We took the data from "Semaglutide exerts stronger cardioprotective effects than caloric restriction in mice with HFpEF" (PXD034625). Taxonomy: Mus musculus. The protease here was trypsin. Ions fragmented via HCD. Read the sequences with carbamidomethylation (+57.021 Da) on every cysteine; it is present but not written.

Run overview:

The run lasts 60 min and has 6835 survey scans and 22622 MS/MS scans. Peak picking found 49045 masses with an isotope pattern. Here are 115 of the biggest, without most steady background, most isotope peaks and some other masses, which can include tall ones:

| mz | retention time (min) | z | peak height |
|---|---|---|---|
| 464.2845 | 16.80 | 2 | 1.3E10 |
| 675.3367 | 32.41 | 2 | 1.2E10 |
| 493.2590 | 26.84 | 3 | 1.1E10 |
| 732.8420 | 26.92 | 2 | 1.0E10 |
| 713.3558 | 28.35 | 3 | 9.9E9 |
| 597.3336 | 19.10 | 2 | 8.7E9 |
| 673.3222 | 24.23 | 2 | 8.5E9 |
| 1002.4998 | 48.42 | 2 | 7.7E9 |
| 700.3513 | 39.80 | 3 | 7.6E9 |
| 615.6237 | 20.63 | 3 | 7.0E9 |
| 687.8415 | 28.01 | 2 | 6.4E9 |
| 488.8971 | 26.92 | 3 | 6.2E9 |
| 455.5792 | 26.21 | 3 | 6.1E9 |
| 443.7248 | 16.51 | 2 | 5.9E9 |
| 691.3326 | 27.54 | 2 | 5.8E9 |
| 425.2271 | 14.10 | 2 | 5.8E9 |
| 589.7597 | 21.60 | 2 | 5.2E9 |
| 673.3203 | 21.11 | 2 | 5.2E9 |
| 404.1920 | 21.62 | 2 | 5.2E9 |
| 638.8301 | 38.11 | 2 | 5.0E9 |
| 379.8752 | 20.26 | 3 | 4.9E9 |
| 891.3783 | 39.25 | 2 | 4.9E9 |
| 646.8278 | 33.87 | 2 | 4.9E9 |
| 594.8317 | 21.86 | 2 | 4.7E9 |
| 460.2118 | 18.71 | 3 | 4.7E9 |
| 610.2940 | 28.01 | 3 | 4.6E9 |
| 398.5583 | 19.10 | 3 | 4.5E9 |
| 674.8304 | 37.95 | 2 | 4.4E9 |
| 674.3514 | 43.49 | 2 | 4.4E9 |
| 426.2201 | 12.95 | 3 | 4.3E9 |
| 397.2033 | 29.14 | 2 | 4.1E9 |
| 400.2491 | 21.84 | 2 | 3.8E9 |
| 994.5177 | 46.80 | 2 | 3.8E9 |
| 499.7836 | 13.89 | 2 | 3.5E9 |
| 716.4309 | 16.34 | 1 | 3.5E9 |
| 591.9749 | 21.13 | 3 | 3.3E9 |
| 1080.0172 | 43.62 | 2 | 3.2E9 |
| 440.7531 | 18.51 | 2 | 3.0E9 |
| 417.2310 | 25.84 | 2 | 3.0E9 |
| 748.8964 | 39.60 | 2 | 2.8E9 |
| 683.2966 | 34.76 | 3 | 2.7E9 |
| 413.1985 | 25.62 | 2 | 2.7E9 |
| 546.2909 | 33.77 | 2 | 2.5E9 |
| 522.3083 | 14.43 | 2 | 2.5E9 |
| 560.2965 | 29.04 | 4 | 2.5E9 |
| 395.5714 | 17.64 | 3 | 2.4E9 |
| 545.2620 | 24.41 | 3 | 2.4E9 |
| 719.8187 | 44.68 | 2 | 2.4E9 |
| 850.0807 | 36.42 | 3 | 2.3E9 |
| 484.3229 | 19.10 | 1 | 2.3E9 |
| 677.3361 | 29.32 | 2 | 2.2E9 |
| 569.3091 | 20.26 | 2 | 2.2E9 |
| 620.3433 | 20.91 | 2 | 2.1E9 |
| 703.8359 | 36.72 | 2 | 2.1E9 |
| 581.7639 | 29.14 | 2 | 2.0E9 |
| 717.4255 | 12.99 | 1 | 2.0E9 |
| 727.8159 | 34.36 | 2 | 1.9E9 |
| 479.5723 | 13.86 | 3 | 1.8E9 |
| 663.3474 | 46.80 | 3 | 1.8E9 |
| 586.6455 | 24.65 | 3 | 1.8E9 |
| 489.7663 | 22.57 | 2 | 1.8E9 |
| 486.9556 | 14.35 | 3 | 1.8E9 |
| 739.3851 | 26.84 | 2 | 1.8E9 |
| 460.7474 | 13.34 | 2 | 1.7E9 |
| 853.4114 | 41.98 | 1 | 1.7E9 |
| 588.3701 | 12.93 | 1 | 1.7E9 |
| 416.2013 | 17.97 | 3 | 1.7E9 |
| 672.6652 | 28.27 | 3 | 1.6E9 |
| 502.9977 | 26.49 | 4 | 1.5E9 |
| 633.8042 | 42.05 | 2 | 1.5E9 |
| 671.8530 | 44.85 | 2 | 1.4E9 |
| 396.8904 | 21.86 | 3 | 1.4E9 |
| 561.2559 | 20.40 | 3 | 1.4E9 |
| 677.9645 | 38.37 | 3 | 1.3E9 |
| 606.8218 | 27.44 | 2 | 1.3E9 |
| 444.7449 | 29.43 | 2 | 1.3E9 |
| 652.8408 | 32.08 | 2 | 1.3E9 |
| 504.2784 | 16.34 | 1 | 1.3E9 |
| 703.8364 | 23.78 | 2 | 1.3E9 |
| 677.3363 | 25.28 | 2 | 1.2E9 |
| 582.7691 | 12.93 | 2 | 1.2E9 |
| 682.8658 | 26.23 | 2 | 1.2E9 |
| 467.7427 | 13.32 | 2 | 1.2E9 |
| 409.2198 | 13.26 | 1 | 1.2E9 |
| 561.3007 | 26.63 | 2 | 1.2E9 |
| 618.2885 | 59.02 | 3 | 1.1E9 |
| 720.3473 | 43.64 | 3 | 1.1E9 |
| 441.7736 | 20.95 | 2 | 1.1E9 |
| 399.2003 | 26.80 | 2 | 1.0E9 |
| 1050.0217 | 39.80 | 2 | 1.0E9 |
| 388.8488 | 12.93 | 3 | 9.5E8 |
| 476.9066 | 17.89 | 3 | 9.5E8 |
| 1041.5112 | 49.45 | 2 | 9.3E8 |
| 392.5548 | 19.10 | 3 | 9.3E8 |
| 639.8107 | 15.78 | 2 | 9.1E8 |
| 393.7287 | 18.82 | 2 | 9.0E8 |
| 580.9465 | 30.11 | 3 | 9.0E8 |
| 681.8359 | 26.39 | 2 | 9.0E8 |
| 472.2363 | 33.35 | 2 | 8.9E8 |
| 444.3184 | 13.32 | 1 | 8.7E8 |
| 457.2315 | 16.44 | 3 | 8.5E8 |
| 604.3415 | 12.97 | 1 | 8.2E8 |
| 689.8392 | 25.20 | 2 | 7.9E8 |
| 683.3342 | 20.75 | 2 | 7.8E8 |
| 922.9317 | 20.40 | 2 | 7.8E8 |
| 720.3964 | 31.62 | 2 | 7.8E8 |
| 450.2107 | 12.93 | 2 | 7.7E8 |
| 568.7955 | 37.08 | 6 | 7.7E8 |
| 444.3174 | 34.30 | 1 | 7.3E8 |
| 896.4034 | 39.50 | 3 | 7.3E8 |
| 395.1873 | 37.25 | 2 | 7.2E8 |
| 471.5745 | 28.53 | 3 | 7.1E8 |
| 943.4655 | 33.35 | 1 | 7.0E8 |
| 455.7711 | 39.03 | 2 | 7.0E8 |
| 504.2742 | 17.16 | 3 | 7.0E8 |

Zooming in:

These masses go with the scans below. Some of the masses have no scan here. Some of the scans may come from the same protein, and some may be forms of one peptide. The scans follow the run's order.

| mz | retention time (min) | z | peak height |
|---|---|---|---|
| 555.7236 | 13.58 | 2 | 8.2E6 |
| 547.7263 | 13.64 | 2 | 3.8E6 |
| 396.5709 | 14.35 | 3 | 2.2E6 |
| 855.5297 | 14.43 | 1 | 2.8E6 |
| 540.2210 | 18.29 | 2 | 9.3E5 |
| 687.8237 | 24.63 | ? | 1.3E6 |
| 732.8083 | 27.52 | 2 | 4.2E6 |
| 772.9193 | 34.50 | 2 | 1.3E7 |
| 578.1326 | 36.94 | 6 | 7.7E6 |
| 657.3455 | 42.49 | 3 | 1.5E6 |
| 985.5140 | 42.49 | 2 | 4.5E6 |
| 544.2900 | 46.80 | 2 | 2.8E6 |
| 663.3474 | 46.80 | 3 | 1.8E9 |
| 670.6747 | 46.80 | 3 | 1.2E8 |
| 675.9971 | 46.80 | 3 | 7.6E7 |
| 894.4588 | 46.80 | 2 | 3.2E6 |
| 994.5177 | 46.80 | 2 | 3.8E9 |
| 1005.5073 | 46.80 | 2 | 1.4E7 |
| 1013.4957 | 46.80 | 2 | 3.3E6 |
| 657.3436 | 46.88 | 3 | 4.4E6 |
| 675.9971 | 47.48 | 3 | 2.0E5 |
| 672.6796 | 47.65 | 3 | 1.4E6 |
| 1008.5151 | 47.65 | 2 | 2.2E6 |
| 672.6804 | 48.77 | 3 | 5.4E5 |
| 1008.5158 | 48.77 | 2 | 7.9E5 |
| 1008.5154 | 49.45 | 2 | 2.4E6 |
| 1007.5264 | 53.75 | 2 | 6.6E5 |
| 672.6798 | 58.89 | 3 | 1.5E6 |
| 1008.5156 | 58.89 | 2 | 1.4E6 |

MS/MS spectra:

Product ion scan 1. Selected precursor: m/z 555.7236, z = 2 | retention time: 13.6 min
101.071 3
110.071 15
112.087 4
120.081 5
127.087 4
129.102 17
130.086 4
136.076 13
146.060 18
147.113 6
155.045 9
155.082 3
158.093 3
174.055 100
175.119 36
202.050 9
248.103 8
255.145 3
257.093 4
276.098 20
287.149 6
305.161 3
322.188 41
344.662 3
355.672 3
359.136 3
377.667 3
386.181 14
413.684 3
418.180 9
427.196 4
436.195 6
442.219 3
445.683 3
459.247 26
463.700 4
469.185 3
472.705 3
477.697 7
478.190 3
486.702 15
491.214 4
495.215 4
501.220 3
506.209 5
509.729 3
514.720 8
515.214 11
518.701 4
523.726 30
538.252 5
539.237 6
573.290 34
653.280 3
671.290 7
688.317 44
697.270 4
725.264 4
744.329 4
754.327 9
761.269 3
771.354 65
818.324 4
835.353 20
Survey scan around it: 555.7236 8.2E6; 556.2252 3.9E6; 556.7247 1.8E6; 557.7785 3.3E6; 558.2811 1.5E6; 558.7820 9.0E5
First choice: GW[+31.9898]M[+15.9949]DNHFR (prob. 90%)
Protein: Apolipoprotein C-III (Apoc3, P33622)
Ions assigned: imm(H) (110.071), imm(R-NH3) (112.087), imm(F) (120.081), y1-NH3 (158.093), y1 (175.119), a2 (248.103), b2 (276.098), y4++ (287.149), y2-NH3 (305.161), y2 (322.188), y5++ (344.662), b3-CH4SO (359.136), y6-CH4SO++ (386.181), y6++ (418.180), y3-NH3 (442.219), y3 (459.247), y7-NH3++ (518.701), parent-CH4SO++ (523.726), y4 (573.290), y5-NH3 (671.290), y5 (688.317), b6-CH4SO (725.264), y6-CH4SO (771.354), y6-NH3 (818.324), y6 (835.353)

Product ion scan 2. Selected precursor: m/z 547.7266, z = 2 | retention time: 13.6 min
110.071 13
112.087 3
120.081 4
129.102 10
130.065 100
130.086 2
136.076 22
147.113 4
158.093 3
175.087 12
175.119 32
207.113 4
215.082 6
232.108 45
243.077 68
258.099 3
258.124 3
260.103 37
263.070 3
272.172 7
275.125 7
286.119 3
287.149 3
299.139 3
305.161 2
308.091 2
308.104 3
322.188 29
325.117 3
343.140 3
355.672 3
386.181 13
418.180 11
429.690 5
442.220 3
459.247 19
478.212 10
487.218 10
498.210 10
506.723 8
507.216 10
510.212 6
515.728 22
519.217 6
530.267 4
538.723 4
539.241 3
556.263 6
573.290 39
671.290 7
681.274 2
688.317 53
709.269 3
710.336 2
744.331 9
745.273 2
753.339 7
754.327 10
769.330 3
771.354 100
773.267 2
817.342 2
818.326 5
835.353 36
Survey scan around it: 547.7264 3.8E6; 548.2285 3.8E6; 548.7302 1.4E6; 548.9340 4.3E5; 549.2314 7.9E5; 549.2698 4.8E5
Against scan 1, the neutral mass is about 15.99 Da lighter. Recurring here: that scan's y1, y2, y3, y4, y4++, y5, y6 and y6++. Moved by the same mass: scan 1's b2 to 260.103.
First choice: GW[+15.9949]M[+15.9949]DNHFR (prob. 90%)
Protein: Apolipoprotein C-III (Apoc3, P33622)
Ions assigned: imm(H) (110.071), imm(R-NH3) (112.087), imm(F) (120.081), y1-NH3 (158.093), y1 (175.119), a2 (232.108), b2 (260.103), M[+15.9949]D internal (263.070), y4++ (287.149), y2-NH3 (305.161), y2 (322.188), b3-CH4SO (343.140), y6-CH4SO++ (386.181), y6++ (418.180), y3-NH3 (442.220), y3 (459.247), y7-CH4SO++ (487.218), y7-H2O++ (510.212), parent-CH4SO++ (515.728), y7++ (519.217), parent-H2O++ (538.723), y4-NH3 (556.263), y4 (573.290), y5-NH3 (671.290), y5 (688.317), b6-CH4SO (709.269), a6 (745.273), y6-CH4SO (771.354), b6 (773.267), y6-H2O (817.342), y6-NH3 (818.326), y6 (835.353)

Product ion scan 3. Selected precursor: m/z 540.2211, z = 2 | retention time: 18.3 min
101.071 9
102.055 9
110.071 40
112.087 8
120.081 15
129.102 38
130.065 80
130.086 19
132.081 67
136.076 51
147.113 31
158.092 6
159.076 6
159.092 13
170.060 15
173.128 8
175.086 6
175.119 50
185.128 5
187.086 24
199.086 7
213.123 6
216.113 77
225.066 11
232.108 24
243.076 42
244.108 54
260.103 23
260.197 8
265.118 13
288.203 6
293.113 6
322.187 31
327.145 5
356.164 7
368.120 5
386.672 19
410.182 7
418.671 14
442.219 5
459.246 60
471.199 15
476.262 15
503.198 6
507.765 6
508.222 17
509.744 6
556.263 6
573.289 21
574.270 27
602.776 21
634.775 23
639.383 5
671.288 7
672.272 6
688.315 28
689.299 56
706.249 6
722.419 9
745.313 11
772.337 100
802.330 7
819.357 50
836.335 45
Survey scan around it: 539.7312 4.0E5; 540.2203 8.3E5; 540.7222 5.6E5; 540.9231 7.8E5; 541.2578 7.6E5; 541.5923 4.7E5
Against scan 2, the neutral mass is about 15.01 Da lighter. The peaks in common include scan 2's y1, y2 and y3.
First choice: GWM[+15.9949]DN[+0.9840]HFR (prob. 95%)
Protein: Apolipoprotein C-III (Apoc3, P33622)
Ions assigned: imm(H) (110.071), imm(R-NH3) (112.087), imm(F) (120.081), y1-NH3 (158.092), imm(W) (159.092), y1 (175.119), a2 (216.113), b2 (244.108), y2 (322.187), b3-CH4SO (327.145), DN[+0.9840]H internal (368.120), y6-CH4SO++ (386.672), y6++ (418.671), y3-NH3 (442.219), y3 (459.246), y7-NH3++ (503.198), parent-CH4SO++ (508.222), y4-H2O (556.263), y4 (574.270), y5-H2O (671.288), y5-NH3 (672.272), y5 (689.299), y6-CH4SO (772.337), y6 (836.335)

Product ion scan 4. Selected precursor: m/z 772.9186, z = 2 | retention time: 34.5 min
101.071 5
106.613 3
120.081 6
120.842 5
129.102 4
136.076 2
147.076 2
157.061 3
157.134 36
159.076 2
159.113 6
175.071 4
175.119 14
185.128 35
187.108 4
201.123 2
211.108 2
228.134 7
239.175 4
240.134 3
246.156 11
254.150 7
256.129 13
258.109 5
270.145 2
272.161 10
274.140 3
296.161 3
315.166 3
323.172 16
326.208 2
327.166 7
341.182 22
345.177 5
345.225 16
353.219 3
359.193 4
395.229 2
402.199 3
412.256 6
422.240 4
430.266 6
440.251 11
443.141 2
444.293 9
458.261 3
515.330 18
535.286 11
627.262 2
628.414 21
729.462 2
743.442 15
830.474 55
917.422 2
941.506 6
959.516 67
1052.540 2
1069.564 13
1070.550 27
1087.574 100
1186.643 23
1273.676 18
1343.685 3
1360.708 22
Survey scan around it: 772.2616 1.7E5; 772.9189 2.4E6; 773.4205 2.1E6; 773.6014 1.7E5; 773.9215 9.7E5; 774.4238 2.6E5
First choice: ALSSVQESDIAVVAR (prob. 99%)
Protein: Apolipoprotein C-III (Apoc3, P33622)
Ions assigned: imm(Q) (101.071), SS-CO internal (147.076), SS-H2O internal (157.061), a2 (157.134), SV-CO internal (159.113), SS internal (175.071), y1 (175.119), b2 (185.128), SV internal (187.108), LS internal (201.123), VQ internal (228.134), y2 (246.156), b3-H2O (254.150), SSV-H2O internal (256.129), QE internal (258.109), b3 (272.161), SSV internal (274.140), SVQ internal (315.166), b4-H2O (341.182), y3 (345.225), b4 (359.193), SSVQ internal (402.199), a5 (430.266), b5-H2O (440.251), y4 (444.293), b5 (458.261), y5 (515.330), y10-H2O++ (535.286), y6 (628.414), y7 (743.442), y8 (830.474), b9 (917.422), y9-H2O (941.506), y9 (959.516), y10-H2O (1069.564), y10-NH3 (1070.550), y10 (1087.574), y11 (1186.643), y12 (1273.676), y13-NH3 (1343.685), y13 (1360.708)

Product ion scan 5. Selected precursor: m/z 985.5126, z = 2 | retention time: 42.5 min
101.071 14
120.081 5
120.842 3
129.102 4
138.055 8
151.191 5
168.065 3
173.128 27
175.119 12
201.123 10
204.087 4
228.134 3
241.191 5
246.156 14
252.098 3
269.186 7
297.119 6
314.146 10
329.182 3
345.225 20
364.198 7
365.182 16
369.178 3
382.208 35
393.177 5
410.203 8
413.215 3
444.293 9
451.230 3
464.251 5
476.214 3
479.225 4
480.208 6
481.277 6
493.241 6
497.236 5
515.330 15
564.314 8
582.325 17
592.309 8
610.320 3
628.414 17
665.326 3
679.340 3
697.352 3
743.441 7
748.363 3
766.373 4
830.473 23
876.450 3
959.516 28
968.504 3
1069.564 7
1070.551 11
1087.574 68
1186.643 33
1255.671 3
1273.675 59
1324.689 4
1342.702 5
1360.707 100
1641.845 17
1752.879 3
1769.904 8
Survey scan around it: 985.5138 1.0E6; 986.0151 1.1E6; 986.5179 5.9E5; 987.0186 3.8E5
Against scan 4, the neutral mass is about 425.19 Da heavier. The peaks in common include scan 4's y6, y7, y8, y9, y10, y11, y12 and y13. Shifted by that mass: scan 4's b2 to 610.320 (b6 here), b3 to 697.352 (b7 here).
First choice: TVQD[-18.0106]ALSSVQESDIAVVAR (prob. 90%)
Protein: Apolipoprotein C-III (Apoc3, P33622)
Ions assigned: imm(Q) (101.071), a2 (173.128), y1 (175.119), b2 (201.123), VQ internal (228.134), y2 (246.156), QD[-18.0106]A internal (297.119), b3 (329.182), y3 (345.225), D[-18.0106]ALS internal (369.178), QD[-18.0106]AL internal (410.203), y4 (444.293), b5-H2O (479.225), b5-NH3 (480.208), b5 (497.236), y5 (515.330), a6 (582.325), b6-H2O (592.309), b6 (610.320), y6 (628.414), b7-H2O (679.340), b7 (697.352), y7 (743.441), b8-H2O (766.373), y8 (830.473), y17-H2O++ (876.450), y9 (959.516), y10-H2O (1069.564), y10-NH3 (1070.551), y10 (1087.574), y11 (1186.643), y12-H2O (1255.671), y12 (1273.675), y13-H2O (1342.702), y13 (1360.707), y16 (1641.845), y17-NH3 (1752.879), y17 (1769.904)

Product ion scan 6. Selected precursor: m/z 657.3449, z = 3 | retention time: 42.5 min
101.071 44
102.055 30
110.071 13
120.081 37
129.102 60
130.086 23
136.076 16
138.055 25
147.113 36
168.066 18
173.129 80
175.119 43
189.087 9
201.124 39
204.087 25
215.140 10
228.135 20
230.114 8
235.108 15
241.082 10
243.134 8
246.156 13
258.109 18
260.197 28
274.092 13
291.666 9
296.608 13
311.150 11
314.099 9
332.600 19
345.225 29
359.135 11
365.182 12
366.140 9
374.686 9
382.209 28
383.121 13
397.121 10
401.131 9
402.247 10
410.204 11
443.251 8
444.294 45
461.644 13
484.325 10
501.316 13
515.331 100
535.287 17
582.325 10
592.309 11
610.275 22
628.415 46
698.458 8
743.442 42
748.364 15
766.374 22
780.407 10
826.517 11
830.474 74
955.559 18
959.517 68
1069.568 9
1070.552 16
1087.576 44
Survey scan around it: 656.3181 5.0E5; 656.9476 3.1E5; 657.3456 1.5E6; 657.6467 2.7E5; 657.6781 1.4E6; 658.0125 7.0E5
The same neutral mass as scan 5, at another charge and at about the same time. Shared peaks include that scan's y3, y4, y5, y6, y7, y8, y9 and y10.
First choice: TVQD[-18.0106]ALSSVQESDIAVVAR (prob. 70%); TVQDALS[-18.0106]SVQESDIAVVAR (prob. 5%); TVQDALSS[-18.0106]VQESDIAVVAR (prob. 5%)
Protein: Apolipoprotein C-III (Apoc3, P33622)
Ions assigned for the first candidate: imm(Q) (101.071), imm(E) (102.055), a2 (173.129), y1 (175.119), b2 (201.124), VQ internal (228.135), QE-CO internal (230.114), y2 (246.156), QE internal (258.109), y3 (345.225), QD[-18.0106]AL internal (410.204), y4 (444.294), y5 (515.331), y10-H2O++ (535.287), b6-H2O (592.309), y6 (628.415), y7 (743.442), b8-H2O (766.374), y8 (830.474), y9 (959.517), y10-H2O (1069.568), y10-NH3 (1070.552), y10 (1087.576)

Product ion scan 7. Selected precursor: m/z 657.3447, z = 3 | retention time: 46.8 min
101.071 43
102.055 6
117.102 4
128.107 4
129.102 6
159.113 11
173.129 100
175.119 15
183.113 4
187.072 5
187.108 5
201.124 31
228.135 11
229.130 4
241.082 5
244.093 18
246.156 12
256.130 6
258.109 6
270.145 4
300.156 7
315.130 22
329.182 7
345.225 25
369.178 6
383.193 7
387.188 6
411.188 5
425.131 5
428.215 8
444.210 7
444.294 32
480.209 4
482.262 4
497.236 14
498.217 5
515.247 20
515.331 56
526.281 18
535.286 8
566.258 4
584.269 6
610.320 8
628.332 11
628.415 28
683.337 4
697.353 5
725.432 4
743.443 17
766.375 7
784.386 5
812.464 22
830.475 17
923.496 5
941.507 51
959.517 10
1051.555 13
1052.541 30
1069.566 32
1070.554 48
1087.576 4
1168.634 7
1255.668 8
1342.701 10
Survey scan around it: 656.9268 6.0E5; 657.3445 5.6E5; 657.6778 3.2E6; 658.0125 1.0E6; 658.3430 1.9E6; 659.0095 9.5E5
First choice: none found

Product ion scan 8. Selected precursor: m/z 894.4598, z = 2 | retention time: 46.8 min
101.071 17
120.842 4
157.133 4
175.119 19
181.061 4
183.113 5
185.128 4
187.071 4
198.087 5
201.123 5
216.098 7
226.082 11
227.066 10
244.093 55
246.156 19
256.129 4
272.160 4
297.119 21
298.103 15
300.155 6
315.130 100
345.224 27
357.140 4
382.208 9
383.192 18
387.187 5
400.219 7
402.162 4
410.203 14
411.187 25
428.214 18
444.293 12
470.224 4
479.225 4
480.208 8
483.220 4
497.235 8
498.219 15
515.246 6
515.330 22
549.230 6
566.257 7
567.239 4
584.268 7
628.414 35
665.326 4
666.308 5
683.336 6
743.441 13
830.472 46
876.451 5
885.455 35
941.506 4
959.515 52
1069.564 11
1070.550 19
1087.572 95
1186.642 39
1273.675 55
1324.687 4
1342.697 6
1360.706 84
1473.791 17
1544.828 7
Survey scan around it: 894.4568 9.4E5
Compared with scan 4, the neutral mass is about 243.08 Da heavier. The peaks in common include that scan's y6, y7, y8, y9, y10, y11, y12 and y13. Shifted by that mass: scan 4's b2 to 428.214 (b4 here), b3 to 515.246 (b5 here).
First choice: QDALSSVQESDIAVVAR (prob. 99%)
Protein: Apolipoprotein C-III (Apoc3, P33622)
Ions assigned: a1 (101.071), AL-CO internal (157.133), y1 (175.119), LS-H2O internal (183.113), AL internal (185.128), DA internal (187.071), LS internal (201.123), a2 (216.098), b2-H2O (226.082), b2-NH3 (227.066), b2 (244.093), y2 (246.156), ALS internal (272.160), b3-H2O (297.119), b3-NH3 (298.103), DAL internal (300.155), b3 (315.130), y3 (345.224), DALS internal (387.187), a4 (400.219), b4-H2O (410.203), b4-NH3 (411.187), b4 (428.214), y4 (444.293), b5-H2O (497.235), b5-NH3 (498.219), b5 (515.246), y5 (515.330), b6-H2O (584.268), y6 (628.414), b7-H2O (683.336), y7 (743.441), y8 (830.472), parent-H2O++ (885.455), y9-H2O (941.506), y9 (959.515), y10-H2O (1069.564), y10-NH3 (1070.550), y10 (1087.572), y11 (1186.642), y12 (1273.675), y13-H2O (1342.697), y13 (1360.706), y14 (1473.791), y15 (1544.828)

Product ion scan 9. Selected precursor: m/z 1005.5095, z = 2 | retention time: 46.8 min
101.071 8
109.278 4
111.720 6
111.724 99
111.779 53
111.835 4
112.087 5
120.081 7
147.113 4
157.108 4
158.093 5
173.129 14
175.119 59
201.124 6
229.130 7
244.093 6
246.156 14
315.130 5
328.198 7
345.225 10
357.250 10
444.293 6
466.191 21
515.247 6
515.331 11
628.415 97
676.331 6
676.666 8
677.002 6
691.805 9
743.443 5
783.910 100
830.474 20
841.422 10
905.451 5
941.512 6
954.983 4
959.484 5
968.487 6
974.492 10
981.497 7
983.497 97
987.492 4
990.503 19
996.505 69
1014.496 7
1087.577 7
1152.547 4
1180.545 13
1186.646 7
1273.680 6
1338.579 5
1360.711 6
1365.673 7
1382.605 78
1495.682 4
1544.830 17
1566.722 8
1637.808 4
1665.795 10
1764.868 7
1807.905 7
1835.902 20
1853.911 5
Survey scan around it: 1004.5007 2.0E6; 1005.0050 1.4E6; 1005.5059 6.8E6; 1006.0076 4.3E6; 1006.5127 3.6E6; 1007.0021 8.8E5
Compared with scan 5, the neutral mass is about 39.99 Da heavier. The peaks in common include that scan's y5, y6, y7, y8, y10, y11, y12 and y13.
First choice: TVQDALSSVQESDIAVVAR with a sodium ion in place of a proton (+21.982 Da) (unlocalised) (prob. 90%)
Protein: Apolipoprotein C-III (Apoc3, P33622)
Ions assigned: imm(Q) (101.071), imm(R-NH3) (112.087), y1-H2O (157.108), y1-NH3 (158.093), a2 (173.129), y1 (175.119), b2 (201.124), y2-NH3 (229.130), y2 (246.156), y3-NH3 (328.198), y3 (345.225), y4 (444.293), b4 (466.191), y5 (515.331), y6 (628.415), y7 (743.443), y8 (830.474), y16++ (841.422), y17++ (905.451), y9-H2O (941.512), y18++ (954.983), parent-H2O++ (996.505), y10 (1087.577), a11 (1152.547), b11 (1180.545), y11 (1186.646), y12 (1273.680), y13 (1360.711), b13 (1382.605), b14 (1495.682), y15 (1544.830), b15 (1566.722), a16 (1637.808), b16 (1665.795), b17 (1764.868), a18 (1807.905), b18 (1835.902)

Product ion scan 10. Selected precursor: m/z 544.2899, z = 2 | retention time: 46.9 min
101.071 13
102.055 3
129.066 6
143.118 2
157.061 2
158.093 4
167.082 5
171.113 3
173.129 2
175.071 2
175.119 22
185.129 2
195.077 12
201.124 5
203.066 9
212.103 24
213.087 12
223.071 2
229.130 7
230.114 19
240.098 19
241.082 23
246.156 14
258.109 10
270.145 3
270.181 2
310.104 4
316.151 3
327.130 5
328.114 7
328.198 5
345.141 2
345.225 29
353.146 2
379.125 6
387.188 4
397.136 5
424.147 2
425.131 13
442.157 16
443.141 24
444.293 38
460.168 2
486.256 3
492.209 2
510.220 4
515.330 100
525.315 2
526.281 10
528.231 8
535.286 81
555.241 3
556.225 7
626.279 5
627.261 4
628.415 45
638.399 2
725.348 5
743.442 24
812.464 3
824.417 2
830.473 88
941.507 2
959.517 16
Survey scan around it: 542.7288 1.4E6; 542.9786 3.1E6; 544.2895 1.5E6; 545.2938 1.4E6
Against scan 4, this peptide measures about 457.26 Da lighter. Shared peaks include scan 4's y2, y3, y4, y5, y6, y7, y8 and y9. Shifted by that mass: that scan's b9 to 460.168 (b4 here).
First choice: QESDIAVVAR (prob. 99%)
Protein: Apolipoprotein C-III (Apoc3, P33622)
Ions assigned: a1 (101.071), imm(E) (102.055), AV-CO internal (143.118), y1-NH3 (158.093), AV internal (171.113), SD-CO internal (175.071), y1 (175.119), IA internal (185.129), SD internal (203.066), y2-NH3 (229.130), a2 (230.114), b2-H2O (240.098), b2-NH3 (241.082), y2 (246.156), b2 (258.109), AVV internal (270.181), SDI internal (316.151), b3-H2O (327.130), b3-NH3 (328.114), y3-NH3 (328.198), b3 (345.141), y3 (345.225), SDIA internal (387.188), b4-H2O (442.157), b4-NH3 (443.141), y4 (444.293), b4 (460.168), y5 (515.330), parent-H2O++ (535.286), b5-H2O (555.241), b5-NH3 (556.225), b6-H2O (626.279), b6-NH3 (627.261), y6 (628.415), b7-H2O (725.348), y7 (743.442), y8-H2O (812.464), b8-H2O (824.417), y8 (830.473), y9-H2O (941.507), y9 (959.517)

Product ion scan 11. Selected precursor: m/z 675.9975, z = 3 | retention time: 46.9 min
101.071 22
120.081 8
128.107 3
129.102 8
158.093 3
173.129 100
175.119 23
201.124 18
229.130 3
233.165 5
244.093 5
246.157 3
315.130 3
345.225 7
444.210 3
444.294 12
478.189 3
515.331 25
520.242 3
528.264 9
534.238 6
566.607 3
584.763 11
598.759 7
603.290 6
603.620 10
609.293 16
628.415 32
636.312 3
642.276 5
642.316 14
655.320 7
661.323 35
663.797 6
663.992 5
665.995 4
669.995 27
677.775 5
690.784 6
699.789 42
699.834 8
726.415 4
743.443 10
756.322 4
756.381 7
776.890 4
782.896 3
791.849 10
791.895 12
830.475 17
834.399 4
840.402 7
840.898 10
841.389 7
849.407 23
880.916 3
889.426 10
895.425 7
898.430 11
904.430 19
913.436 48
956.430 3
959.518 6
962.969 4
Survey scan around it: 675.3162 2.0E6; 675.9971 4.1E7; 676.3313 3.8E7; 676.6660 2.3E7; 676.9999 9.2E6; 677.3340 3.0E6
First choice: unknown

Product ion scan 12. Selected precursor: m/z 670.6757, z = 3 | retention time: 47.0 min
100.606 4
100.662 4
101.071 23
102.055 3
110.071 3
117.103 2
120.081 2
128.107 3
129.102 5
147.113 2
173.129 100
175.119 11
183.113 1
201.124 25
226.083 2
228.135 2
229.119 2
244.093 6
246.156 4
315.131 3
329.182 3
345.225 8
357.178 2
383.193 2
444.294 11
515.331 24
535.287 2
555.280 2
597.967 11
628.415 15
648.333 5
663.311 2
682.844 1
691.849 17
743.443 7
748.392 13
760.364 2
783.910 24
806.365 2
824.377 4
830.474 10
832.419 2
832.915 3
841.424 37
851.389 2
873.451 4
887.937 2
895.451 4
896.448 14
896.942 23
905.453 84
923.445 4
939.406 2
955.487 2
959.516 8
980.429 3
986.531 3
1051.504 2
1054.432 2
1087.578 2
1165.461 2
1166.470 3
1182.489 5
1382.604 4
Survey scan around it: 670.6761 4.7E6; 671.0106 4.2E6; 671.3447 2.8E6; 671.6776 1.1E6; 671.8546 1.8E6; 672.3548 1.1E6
First choice: unassigned

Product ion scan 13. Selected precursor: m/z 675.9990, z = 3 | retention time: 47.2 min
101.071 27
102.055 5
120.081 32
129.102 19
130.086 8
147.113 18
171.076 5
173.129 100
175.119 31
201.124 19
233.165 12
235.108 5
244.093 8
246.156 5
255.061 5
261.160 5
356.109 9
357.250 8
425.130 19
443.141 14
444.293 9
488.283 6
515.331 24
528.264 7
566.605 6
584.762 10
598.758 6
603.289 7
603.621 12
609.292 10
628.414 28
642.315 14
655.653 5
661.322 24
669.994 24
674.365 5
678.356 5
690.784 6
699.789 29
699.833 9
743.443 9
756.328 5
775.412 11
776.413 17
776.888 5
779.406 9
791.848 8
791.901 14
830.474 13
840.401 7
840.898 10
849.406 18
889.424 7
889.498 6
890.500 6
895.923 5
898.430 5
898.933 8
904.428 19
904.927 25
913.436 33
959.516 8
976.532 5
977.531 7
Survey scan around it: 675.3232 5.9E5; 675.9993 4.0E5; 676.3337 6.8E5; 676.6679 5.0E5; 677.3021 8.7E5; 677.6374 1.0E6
Relative to scan 9, the neutral mass is about 15.97 Da heavier. Recurring here: scan 9's b2, y1, y2, y4, y5, y6, y7 and y8. Moved by the same mass, divided by the ion's charge: that scan's y16++ to 849.406, y17++ to 913.436.
First choice: TVQDALSSVQESDIAVVAR with a potassium ion in place of a proton (+37.956 Da) (unlocalised) (prob. 90%)
Protein: Apolipoprotein C-III (Apoc3, P33622)
Ions assigned: imm(Q) (101.071), a2 (173.129), y1 (175.119), b2 (201.124), QD internal (244.093), y2 (246.156), y4 (444.293), y5 (515.331), y16+++ (566.605), y17+++ (609.292), y6 (628.414), y18+++ (642.315), parent-H2O+++ (669.994), y13++ (699.833), y7 (743.443), y15++ (791.901), y8 (830.474), y16-H2O++ (840.401), y16-NH3++ (840.898), y16++ (849.406), y17-H2O++ (904.428), y17-NH3++ (904.927), y17++ (913.436)

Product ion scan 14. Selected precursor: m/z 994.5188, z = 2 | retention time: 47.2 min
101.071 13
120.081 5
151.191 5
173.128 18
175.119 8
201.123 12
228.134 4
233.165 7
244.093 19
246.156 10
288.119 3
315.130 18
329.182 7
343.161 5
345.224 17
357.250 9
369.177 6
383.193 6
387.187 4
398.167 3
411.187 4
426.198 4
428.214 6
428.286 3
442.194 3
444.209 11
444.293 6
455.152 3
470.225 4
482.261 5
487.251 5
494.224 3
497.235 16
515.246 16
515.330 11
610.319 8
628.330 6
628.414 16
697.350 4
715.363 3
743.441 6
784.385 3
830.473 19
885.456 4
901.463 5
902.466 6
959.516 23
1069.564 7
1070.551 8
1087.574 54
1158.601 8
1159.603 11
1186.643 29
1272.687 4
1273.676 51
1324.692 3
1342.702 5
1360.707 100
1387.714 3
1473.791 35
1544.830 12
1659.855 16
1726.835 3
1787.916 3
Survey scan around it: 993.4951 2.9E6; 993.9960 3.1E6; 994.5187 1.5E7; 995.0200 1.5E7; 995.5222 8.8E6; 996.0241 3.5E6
Compared with scan 5, this peptide measures about 18.01 Da heavier. Recurring here: that scan's y6, y7, y8, y9, y10, y11, y12 and y13. Moved by the same mass: scan 5's b5 to 515.246, b6 to 628.330, b7 to 715.363, y16 to 1659.855, y17 to 1787.916.
First choice: TVQDALSSVQESDIAVVAR (prob. 99%)
Protein: Apolipoprotein C-III (Apoc3, P33622)
Ions assigned: imm(Q) (101.071), a2 (173.128), y1 (175.119), b2 (201.123), VQ internal (228.134), QD internal (244.093), y2 (246.156), QDA internal (315.130), b3 (329.182), VQD internal (343.161), y3 (345.224), DALS internal (387.187), b4-H2O (426.198), QDAL internal (428.214), b4 (444.209), y4 (444.293), a5 (487.251), b5-H2O (497.235), b5 (515.246), y5 (515.330), b6-H2O (610.319), b6 (628.330), y6 (628.414), b7-H2O (697.350), b7 (715.363), y7 (743.441), b8-H2O (784.385), y8 (830.473), y17-H2O++ (885.456), b9 (901.463), y9 (959.516), y10-H2O (1069.564), y10-NH3 (1070.551), y10 (1087.574), y11 (1186.643), y12 (1273.676), y13-H2O (1342.702), y13 (1360.707), y14 (1473.791), y15 (1544.830), y16 (1659.855), y17 (1787.916)

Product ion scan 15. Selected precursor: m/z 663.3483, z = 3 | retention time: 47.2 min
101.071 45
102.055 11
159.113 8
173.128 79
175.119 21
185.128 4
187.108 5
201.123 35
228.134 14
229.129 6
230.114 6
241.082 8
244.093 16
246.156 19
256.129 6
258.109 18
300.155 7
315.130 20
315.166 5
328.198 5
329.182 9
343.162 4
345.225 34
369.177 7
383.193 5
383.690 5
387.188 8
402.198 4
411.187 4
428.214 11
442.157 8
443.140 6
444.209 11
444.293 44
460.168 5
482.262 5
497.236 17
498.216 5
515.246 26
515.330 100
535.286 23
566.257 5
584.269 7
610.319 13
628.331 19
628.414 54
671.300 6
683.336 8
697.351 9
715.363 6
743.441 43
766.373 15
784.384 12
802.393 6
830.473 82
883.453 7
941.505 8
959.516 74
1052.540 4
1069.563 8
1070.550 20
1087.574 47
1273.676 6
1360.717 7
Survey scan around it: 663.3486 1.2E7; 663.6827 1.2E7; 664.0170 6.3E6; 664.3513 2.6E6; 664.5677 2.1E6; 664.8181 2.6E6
Same neutral mass as scan 14, in a different charge state and at about the same time. The peaks in common include that scan's y5, y6, y7, y8, y9, y10, y12 and y13.
First choice: TVQDALSSVQESDIAVVAR (prob. 99%)
Protein: Apolipoprotein C-III (Apoc3, P33622)
Ions assigned: imm(Q) (101.071), imm(E) (102.055), SV-CO internal (159.113), a2 (173.128), y1 (175.119), AL internal (185.128), SV internal (187.108), b2 (201.123), VQ internal (228.134), y2-NH3 (229.129), QE-CO internal (230.114), QD internal (244.093), y2 (246.156), QE internal (258.109), DAL internal (300.155), QDA internal (315.130), SVQ internal (315.166), y3-NH3 (328.198), b3 (329.182), VQD internal (343.162), y3 (345.225), DALS internal (387.188), SSVQ internal (402.198), QDAL internal (428.214), b4 (444.209), y4 (444.293), QESD internal (460.168), b5-H2O (497.236), b5-NH3 (498.216), b5 (515.246), y5 (515.330), y10-H2O++ (535.286), b6-H2O (610.319), b6 (628.331), y6 (628.414), b7-H2O (697.351), b7 (715.363), y7 (743.441), b8-H2O (784.384), b8 (802.393), y8 (830.473), b9-H2O (883.453), y9-H2O (941.505), y9 (959.516), y10-H2O (1069.563), y10-NH3 (1070.550), y10 (1087.574), y12 (1273.676), y13 (1360.717)

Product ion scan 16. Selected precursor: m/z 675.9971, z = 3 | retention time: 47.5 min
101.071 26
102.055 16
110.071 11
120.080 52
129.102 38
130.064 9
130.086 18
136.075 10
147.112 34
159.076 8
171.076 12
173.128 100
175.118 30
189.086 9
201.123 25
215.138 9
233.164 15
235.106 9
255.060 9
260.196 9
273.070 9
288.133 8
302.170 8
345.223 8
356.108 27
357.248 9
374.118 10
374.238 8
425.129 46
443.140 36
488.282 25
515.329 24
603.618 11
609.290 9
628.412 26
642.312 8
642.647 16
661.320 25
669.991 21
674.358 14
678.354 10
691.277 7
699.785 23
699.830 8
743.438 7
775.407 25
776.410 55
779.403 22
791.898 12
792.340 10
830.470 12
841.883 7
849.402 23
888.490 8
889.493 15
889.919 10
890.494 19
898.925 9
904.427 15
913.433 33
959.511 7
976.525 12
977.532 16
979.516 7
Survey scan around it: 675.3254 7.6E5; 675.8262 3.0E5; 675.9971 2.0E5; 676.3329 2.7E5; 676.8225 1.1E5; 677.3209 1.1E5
Against scan 15, this peptide measures about 37.95 Da heavier. Recurring here: that scan's b2, y1, y3, y5, y6, y7 and y8.
First choice: TVQDALSSVQESDIAVVAR with a calcium ion in place of two protons (+37.947 Da); the site is not settled (prob. 90%)
Protein: Apolipoprotein C-III (Apoc3, P33622)
Ions assigned: imm(Q) (101.071), a2 (173.128), y1 (175.118), b2 (201.123), y3 (345.223), y5 (515.329), y17+++ (609.290), y6 (628.412), y18+++ (642.312), y18+++ 13C (642.647), parent-H2O+++ (669.991), y13++ (699.830), y7 (743.438), y8 (830.470), y16++ (849.402), y17-H2O++ (904.427), y17++ (913.433)

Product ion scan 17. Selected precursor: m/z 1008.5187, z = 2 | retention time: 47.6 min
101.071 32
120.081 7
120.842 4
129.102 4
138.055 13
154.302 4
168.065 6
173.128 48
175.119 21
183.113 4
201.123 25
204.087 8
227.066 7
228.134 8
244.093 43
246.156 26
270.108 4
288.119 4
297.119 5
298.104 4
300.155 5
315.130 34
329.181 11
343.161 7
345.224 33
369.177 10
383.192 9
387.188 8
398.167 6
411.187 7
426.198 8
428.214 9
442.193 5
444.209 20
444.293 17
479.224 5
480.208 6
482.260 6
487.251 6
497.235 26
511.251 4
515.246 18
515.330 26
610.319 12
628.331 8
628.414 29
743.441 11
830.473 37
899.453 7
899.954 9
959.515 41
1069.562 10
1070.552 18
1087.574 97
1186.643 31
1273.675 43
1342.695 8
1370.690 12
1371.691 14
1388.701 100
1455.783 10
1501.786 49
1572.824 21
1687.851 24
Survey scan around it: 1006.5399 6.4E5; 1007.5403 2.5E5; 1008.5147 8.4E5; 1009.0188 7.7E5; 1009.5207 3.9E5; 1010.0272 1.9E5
Against scan 15, this peptide measures about 28.00 Da heavier. Shared peaks include scan 15's y4, y5, y6, y7, y8, y9, y10 and y12. Shifted by that mass: scan 15's y13 to 1388.701.
First choice: TVQDALS[+27.9949]SVQESDIAVVAR (prob. 90%)
Protein: Apolipoprotein C-III (Apoc3, P33622)
Ions assigned: imm(Q) (101.071), a2 (173.128), y1 (175.119), b2-H2O (183.113), b2 (201.123), VQ internal (228.134), QD internal (244.093), y2 (246.156), DAL internal (300.155), QDA internal (315.130), b3 (329.181), VQD internal (343.161), y3 (345.224), ALS[+27.9949]S internal (387.188), b4-H2O (426.198), QDAL internal (428.214), b4 (444.209), y4 (444.293), a5 (487.251), b5-H2O (497.235), b5 (515.246), y5 (515.330), b6-H2O (610.319), b6 (628.331), y6 (628.414), y7 (743.441), y8 (830.473), y17-H2O++ (899.453), y17-H2O++ 13C (899.954), y9 (959.515), y10-H2O (1069.562), y10-NH3 (1070.552), y10 (1087.574), y11 (1186.643), y12 (1273.675), y13-H2O (1370.690), y13-H2O 13C (1371.691), y13 (1388.701), y14 (1501.786), y15 (1572.824), y16 (1687.851)

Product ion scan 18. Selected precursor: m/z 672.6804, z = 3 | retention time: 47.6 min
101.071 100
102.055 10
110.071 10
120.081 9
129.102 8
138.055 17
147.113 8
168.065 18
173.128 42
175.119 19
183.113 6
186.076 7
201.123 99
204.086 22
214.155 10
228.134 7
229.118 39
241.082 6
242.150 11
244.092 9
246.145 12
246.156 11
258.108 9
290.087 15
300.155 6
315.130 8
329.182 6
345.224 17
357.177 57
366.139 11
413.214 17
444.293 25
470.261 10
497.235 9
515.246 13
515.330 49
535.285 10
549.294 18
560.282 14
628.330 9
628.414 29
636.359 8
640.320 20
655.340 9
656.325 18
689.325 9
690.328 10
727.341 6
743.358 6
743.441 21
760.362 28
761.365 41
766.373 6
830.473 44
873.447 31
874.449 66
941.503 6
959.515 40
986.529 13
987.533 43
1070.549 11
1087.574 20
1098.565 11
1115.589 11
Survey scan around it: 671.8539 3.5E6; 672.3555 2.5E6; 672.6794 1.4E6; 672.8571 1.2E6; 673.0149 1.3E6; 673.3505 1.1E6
The same neutral mass and time as scan 17, whose y3, y4, y5, y6, y7, y8, y9 and y10 recur. So this is probably the same peptide, although on its own this scan gives no match.
First choice: not identified

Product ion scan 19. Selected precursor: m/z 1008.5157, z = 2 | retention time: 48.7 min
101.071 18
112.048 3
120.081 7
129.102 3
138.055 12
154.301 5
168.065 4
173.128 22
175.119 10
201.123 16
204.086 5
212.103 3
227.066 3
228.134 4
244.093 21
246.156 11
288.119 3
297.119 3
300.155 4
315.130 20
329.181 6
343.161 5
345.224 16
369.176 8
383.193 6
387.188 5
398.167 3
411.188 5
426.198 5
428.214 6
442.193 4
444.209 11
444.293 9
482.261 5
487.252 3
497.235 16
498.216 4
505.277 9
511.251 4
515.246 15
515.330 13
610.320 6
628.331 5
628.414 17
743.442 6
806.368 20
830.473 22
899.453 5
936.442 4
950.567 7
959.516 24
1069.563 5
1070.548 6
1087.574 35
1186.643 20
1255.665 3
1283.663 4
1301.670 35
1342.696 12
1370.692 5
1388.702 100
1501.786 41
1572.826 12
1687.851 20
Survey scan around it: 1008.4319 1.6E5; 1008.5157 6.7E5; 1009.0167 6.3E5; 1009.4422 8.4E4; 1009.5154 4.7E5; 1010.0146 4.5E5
The same precursor as scan 17. A modification may sit on another residue here, which would move the fragments between the two sites. The peaks in common include scan 17's y8, y9, y10, y11, y13, y14, y15 and y16.
First choice: TVQDALSS[+27.9949]VQESDIAVVAR (prob. 90%)
Protein: Apolipoprotein C-III (Apoc3, P33622)
Ions assigned: imm(Q) (101.071), a2 (173.128), y1 (175.119), b2 (201.123), VQ internal (228.134), QD internal (244.093), y2 (246.156), DAL internal (300.155), QDA internal (315.130), b3 (329.181), VQD internal (343.161), y3 (345.224), DALS internal (387.188), b4-H2O (426.198), QDAL internal (428.214), b4 (444.209), y4 (444.293), a5 (487.252), b5-H2O (497.235), b5-NH3 (498.216), b5 (515.246), y5 (515.330), b6-H2O (610.320), b6 (628.331), y6 (628.414), y7 (743.442), y8 (830.473), y17-H2O++ (899.453), y9 (959.516), y10-H2O (1069.563), y10-NH3 (1070.548), y10 (1087.574), y11 (1186.643), y12-H2O (1283.663), y12 (1301.670), y13-H2O (1370.692), y13 (1388.702), y14 (1501.786), y15 (1572.826), y16 (1687.851)

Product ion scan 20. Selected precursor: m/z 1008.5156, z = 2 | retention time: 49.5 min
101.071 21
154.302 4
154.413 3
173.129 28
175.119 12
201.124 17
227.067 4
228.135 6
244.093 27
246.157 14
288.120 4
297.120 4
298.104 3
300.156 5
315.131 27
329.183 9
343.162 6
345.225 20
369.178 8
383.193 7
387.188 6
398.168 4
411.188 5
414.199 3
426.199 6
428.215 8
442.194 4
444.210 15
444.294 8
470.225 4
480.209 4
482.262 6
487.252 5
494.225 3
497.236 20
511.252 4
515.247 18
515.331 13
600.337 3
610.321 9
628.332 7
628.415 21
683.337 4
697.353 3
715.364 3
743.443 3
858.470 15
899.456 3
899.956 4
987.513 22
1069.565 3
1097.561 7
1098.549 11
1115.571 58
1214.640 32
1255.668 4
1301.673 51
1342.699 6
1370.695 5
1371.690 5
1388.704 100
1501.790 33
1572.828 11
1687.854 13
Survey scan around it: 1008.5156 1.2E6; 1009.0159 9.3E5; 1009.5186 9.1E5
The same precursor as scan 19. A modification may sit on another residue here, which would move the fragments between the two sites. The peaks in common include scan 19's y5, y6, y7, y12, y13, y14, y15 and y16.
First choice: TVQDALSSVQES[+27.9949]DIAVVAR (prob. 90%)
Protein: Apolipoprotein C-III (Apoc3, P33622)
Ions assigned: imm(Q) (101.071), a2 (173.129), y1 (175.119), b2 (201.124), VQ internal (228.135), QD internal (244.093), y2 (246.157), DAL internal (300.156), QDA internal (315.131), b3 (329.183), VQD internal (343.162), y3 (345.225), DALS internal (387.188), VQDA internal (414.199), b4-H2O (426.199), QDAL internal (428.215), b4 (444.210), y4 (444.294), a5 (487.252), b5-H2O (497.236), b5 (515.247), y5 (515.331), a6 (600.337), b6-H2O (610.321), b6 (628.332), y6 (628.415), b7-H2O (697.353), b7 (715.364), y7 (743.443), y8 (858.470), y17-H2O++ (899.456), y17-H2O++ 13C (899.956), y9 (987.513), y10-H2O (1097.561), y10-NH3 (1098.549), y10 (1115.571), y11 (1214.640), y12 (1301.673), y13-H2O (1370.695), y13-NH3 (1371.690), y13 (1388.704), y14 (1501.790), y15 (1572.828), y16 (1687.854)

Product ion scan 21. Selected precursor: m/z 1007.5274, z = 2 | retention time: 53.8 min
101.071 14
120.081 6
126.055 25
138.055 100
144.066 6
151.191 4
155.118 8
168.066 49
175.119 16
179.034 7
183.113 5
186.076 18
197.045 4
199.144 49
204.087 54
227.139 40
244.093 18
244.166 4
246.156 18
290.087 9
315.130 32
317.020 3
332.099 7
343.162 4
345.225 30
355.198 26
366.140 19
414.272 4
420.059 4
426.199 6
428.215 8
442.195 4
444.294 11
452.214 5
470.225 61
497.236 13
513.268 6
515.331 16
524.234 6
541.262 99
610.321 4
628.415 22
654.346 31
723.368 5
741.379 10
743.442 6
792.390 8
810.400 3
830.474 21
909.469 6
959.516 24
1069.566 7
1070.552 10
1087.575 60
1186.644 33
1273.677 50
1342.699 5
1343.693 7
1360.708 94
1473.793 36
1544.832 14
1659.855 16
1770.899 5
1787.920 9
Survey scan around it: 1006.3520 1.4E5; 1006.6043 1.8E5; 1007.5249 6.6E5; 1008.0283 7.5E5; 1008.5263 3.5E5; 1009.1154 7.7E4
Against scan 15, the neutral mass is about 26.02 Da heavier. Recurring here: that scan's y5, y6, y7, y8, y9, y10, y12 and y13. Moved by the same mass: scan 15's b2 to 227.139, b3 to 355.198, b4 to 470.225, b5 to 541.262, b6 to 654.346.
First choice: [+26.0157]-TVQDALSSVQESDIAVVAR (prob. 65%)
Protein: Apolipoprotein C-III (Apoc3, P33622), if the peptide is right
Ions assigned: imm(Q) (101.071), y1 (175.119), a2 (199.144), b2 (227.139), QD internal (244.093), y2 (246.156), QDA internal (315.130), VQD internal (343.162), y3 (345.225), b3 (355.198), QDAL internal (428.215), y4 (444.294), b4-H2O (452.214), b4 (470.225), a5 (513.268), y5 (515.331), b5-NH3 (524.234), b5 (541.262), y6 (628.415), b6 (654.346), b7-H2O (723.368), b7 (741.379), y7 (743.442), b8-H2O (810.400), y8 (830.474), b9-H2O (909.469), y9 (959.516), y10-H2O (1069.566), y10-NH3 (1070.552), y10 (1087.575), y11 (1186.644), y12 (1273.677), y13-H2O (1342.699), y13-NH3 (1343.693), y13 (1360.708), y14 (1473.793), y15 (1544.832), y16 (1659.855), y17-NH3 (1770.899), y17 (1787.920)

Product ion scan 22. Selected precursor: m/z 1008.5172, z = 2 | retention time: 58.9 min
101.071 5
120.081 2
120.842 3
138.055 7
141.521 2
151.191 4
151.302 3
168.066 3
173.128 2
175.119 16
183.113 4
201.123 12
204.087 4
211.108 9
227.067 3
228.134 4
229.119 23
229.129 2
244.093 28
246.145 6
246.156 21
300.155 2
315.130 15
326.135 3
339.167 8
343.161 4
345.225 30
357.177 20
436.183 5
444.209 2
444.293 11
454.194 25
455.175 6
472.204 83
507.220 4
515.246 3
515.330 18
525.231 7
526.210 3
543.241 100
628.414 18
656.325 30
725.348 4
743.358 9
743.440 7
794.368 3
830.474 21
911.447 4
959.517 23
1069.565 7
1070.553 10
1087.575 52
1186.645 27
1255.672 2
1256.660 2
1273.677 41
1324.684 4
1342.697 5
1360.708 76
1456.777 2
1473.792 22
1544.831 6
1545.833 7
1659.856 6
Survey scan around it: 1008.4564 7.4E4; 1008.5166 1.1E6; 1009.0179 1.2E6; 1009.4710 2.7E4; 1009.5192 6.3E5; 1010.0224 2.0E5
Same precursor as scan 17, but 11 min later. A modification may sit on another residue here, which would move the fragments between the two sites. The peaks in common include that scan's y5, y6, y7, y8, y9, y10, y11 and y12.
First choice: [+27.9949]-TVQDALSSVQESDIAVVAR (prob. 50%); T[+27.9949]VQDALSSVQESDIAVVAR (prob. 30%)
Protein: Apolipoprotein C-III (Apoc3, P33622)
Ions assigned for the first candidate: imm(Q) (101.071), y1 (175.119), a2 (201.123), b2-H2O (211.108), VQ internal (228.134), b2 (229.119), y2-NH3 (229.129), QD internal (244.093), y2 (246.156), DAL internal (300.155), QDA internal (315.130), b3-H2O (339.167), VQD internal (343.161), y3 (345.225), b3 (357.177), a4 (444.209), y4 (444.293), b4-H2O (454.194), b4-NH3 (455.175), b4 (472.204), a5 (515.246), y5 (515.330), b5-H2O (525.231), b5-NH3 (526.210), b5 (543.241), y6 (628.414), b6 (656.325), b7-H2O (725.348), b7 (743.358), y7 (743.440), y8 (830.474), b9-H2O (911.447), y9 (959.517), y10-H2O (1069.565), y10-NH3 (1070.553), y10 (1087.575), y11 (1186.645), y12-H2O (1255.672), y12-NH3 (1256.660), y12 (1273.677), y13-H2O (1342.697), y13 (1360.708), y14-NH3 (1456.777), y14 (1473.792), y15 (1544.831), y15 13C (1545.833), y16 (1659.856)

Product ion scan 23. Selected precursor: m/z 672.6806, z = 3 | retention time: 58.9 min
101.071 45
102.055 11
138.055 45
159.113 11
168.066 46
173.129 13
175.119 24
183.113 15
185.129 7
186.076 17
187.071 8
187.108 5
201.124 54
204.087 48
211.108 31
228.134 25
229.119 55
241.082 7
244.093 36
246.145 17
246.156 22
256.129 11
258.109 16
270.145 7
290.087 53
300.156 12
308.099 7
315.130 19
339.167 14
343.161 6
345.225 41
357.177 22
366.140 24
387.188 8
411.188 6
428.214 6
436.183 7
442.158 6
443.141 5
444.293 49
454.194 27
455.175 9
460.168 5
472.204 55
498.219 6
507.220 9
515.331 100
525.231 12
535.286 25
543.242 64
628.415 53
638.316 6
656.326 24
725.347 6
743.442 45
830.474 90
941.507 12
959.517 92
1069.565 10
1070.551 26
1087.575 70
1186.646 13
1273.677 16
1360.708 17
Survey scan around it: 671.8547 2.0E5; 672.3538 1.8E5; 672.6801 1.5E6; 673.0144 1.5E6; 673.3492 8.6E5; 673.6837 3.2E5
The same neutral mass as scan 17, at another charge, but 11 min later. A modification may sit on another residue here, which would move the fragments between the two sites. Shared peaks include scan 17's y5, y6, y7, y8, y9, y10, y11 and y12.
First choice: T[+27.9949]VQDALSSVQESDIAVVAR (prob. 50%); [+27.9949]-TVQDALSSVQESDIAVVAR (prob. 20%)
Protein: Apolipoprotein C-III (Apoc3, P33622), if the peptide is right
Ions assigned for the first candidate: imm(Q) (101.071), a1 (102.055), SV-CO internal (159.113), y1 (175.119), AL internal (185.129), DA internal (187.071), SV internal (187.108), a2 (201.124), b2-H2O (211.108), VQ internal (228.134), b2 (229.119), QD internal (244.093), y2 (246.156), QE internal (258.109), DAL internal (300.156), QDA internal (315.130), b3-H2O (339.167), VQD internal (343.161), y3 (345.225), b3 (357.177), DALS internal (387.188), QDAL internal (428.214), y4 (444.293), b4-H2O (454.194), b4-NH3 (455.175), QESD internal (460.168), b4 (472.204), y5 (515.331), b5-H2O (525.231), y10-H2O++ (535.286), b5 (543.242), y6 (628.415), b6-H2O (638.316), b6 (656.326), b7-H2O (725.347), y7 (743.442), y8 (830.474), y9-H2O (941.507), y9 (959.517), y10-H2O (1069.565), y10-NH3 (1070.551), y10 (1087.575), y11 (1186.646), y12 (1273.677), y13 (1360.708)

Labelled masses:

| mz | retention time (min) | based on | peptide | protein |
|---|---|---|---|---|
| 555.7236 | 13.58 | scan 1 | GW[+31.9898]M[+15.9949]DNHFR | Apoc3 |
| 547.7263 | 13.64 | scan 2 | GW[+15.9949]M[+15.9949]DNHFR | Apoc3 |
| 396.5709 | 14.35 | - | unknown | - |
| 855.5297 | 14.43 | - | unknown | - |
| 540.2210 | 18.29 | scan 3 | GWM[+15.9949]DN[+0.9840]HFR | Apoc3 |
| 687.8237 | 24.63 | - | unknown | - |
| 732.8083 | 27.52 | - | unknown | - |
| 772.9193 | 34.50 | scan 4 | ALSSVQESDIAVVAR | Apoc3 |
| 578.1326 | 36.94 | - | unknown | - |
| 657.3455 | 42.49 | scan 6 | TVQD[-18.0106]ALSSVQESDIAVVAR (site uncertain) | Apoc3 |
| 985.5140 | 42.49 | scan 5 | TVQD[-18.0106]ALSSVQESDIAVVAR | Apoc3 |
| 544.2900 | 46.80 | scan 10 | QESDIAVVAR | Apoc3 |
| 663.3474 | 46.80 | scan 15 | TVQDALSSVQESDIAVVAR | Apoc3 |
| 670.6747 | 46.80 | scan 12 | unknown | - |
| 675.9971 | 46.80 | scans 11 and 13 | TVQDALSSVQESDIAVVAR with a potassium ion in place of a proton (+37.956 Da); the site is not settled | Apoc3 |
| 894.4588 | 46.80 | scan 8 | QDALSSVQESDIAVVAR | Apoc3 |
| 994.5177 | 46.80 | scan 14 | TVQDALSSVQESDIAVVAR | Apoc3 |
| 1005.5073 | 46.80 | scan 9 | TVQDALSSVQESDIAVVAR + a sodium ion in place of a proton (+21.982 Da) (site open) | Apoc3 |
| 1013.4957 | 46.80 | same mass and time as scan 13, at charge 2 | TVQDALSSVQESDIAVVAR and a potassium ion in place of a proton (+37.956 Da), position not fixed by the fragments | Apoc3 |
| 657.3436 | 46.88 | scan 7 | unknown | - |
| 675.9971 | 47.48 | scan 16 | TVQDALSSVQESDIAVVAR + a calcium ion in place of two protons (+37.947 Da) (site open) | Apoc3 |
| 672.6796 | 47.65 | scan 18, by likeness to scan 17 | TVQDALS[+27.9949]SVQESDIAVVAR | Apoc3 |
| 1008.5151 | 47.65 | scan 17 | TVQDALS[+27.9949]SVQESDIAVVAR | Apoc3 |
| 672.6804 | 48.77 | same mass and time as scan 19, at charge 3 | TVQDALSS[+27.9949]VQESDIAVVAR | Apoc3 |
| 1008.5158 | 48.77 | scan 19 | TVQDALSS[+27.9949]VQESDIAVVAR | Apoc3 |
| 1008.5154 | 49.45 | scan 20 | TVQDALSSVQES[+27.9949]DIAVVAR | Apoc3 |
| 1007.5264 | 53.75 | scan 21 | [+26.0157]-TVQDALSSVQESDIAVVAR (uncertain) | Apoc3, if the peptide is right |
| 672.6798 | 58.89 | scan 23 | T[+27.9949]VQDALSSVQESDIAVVAR (uncertain) | Apoc3, if the peptide is right |
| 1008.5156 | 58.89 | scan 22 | [+27.9949]-TVQDALSSVQESDIAVVAR (site uncertain) | Apoc3 |

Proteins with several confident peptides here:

- Scans 1, 2, 3, 4, 5, 6, 8, 9, 10, 13, 14, 15, 16, 17, 19, 20 and 22: 5 peptides of Apolipoprotein C-III (Apoc3, P33622). These scans cover residues 42-68 of its 99 residues. Scans 21 and 23 may belong here too.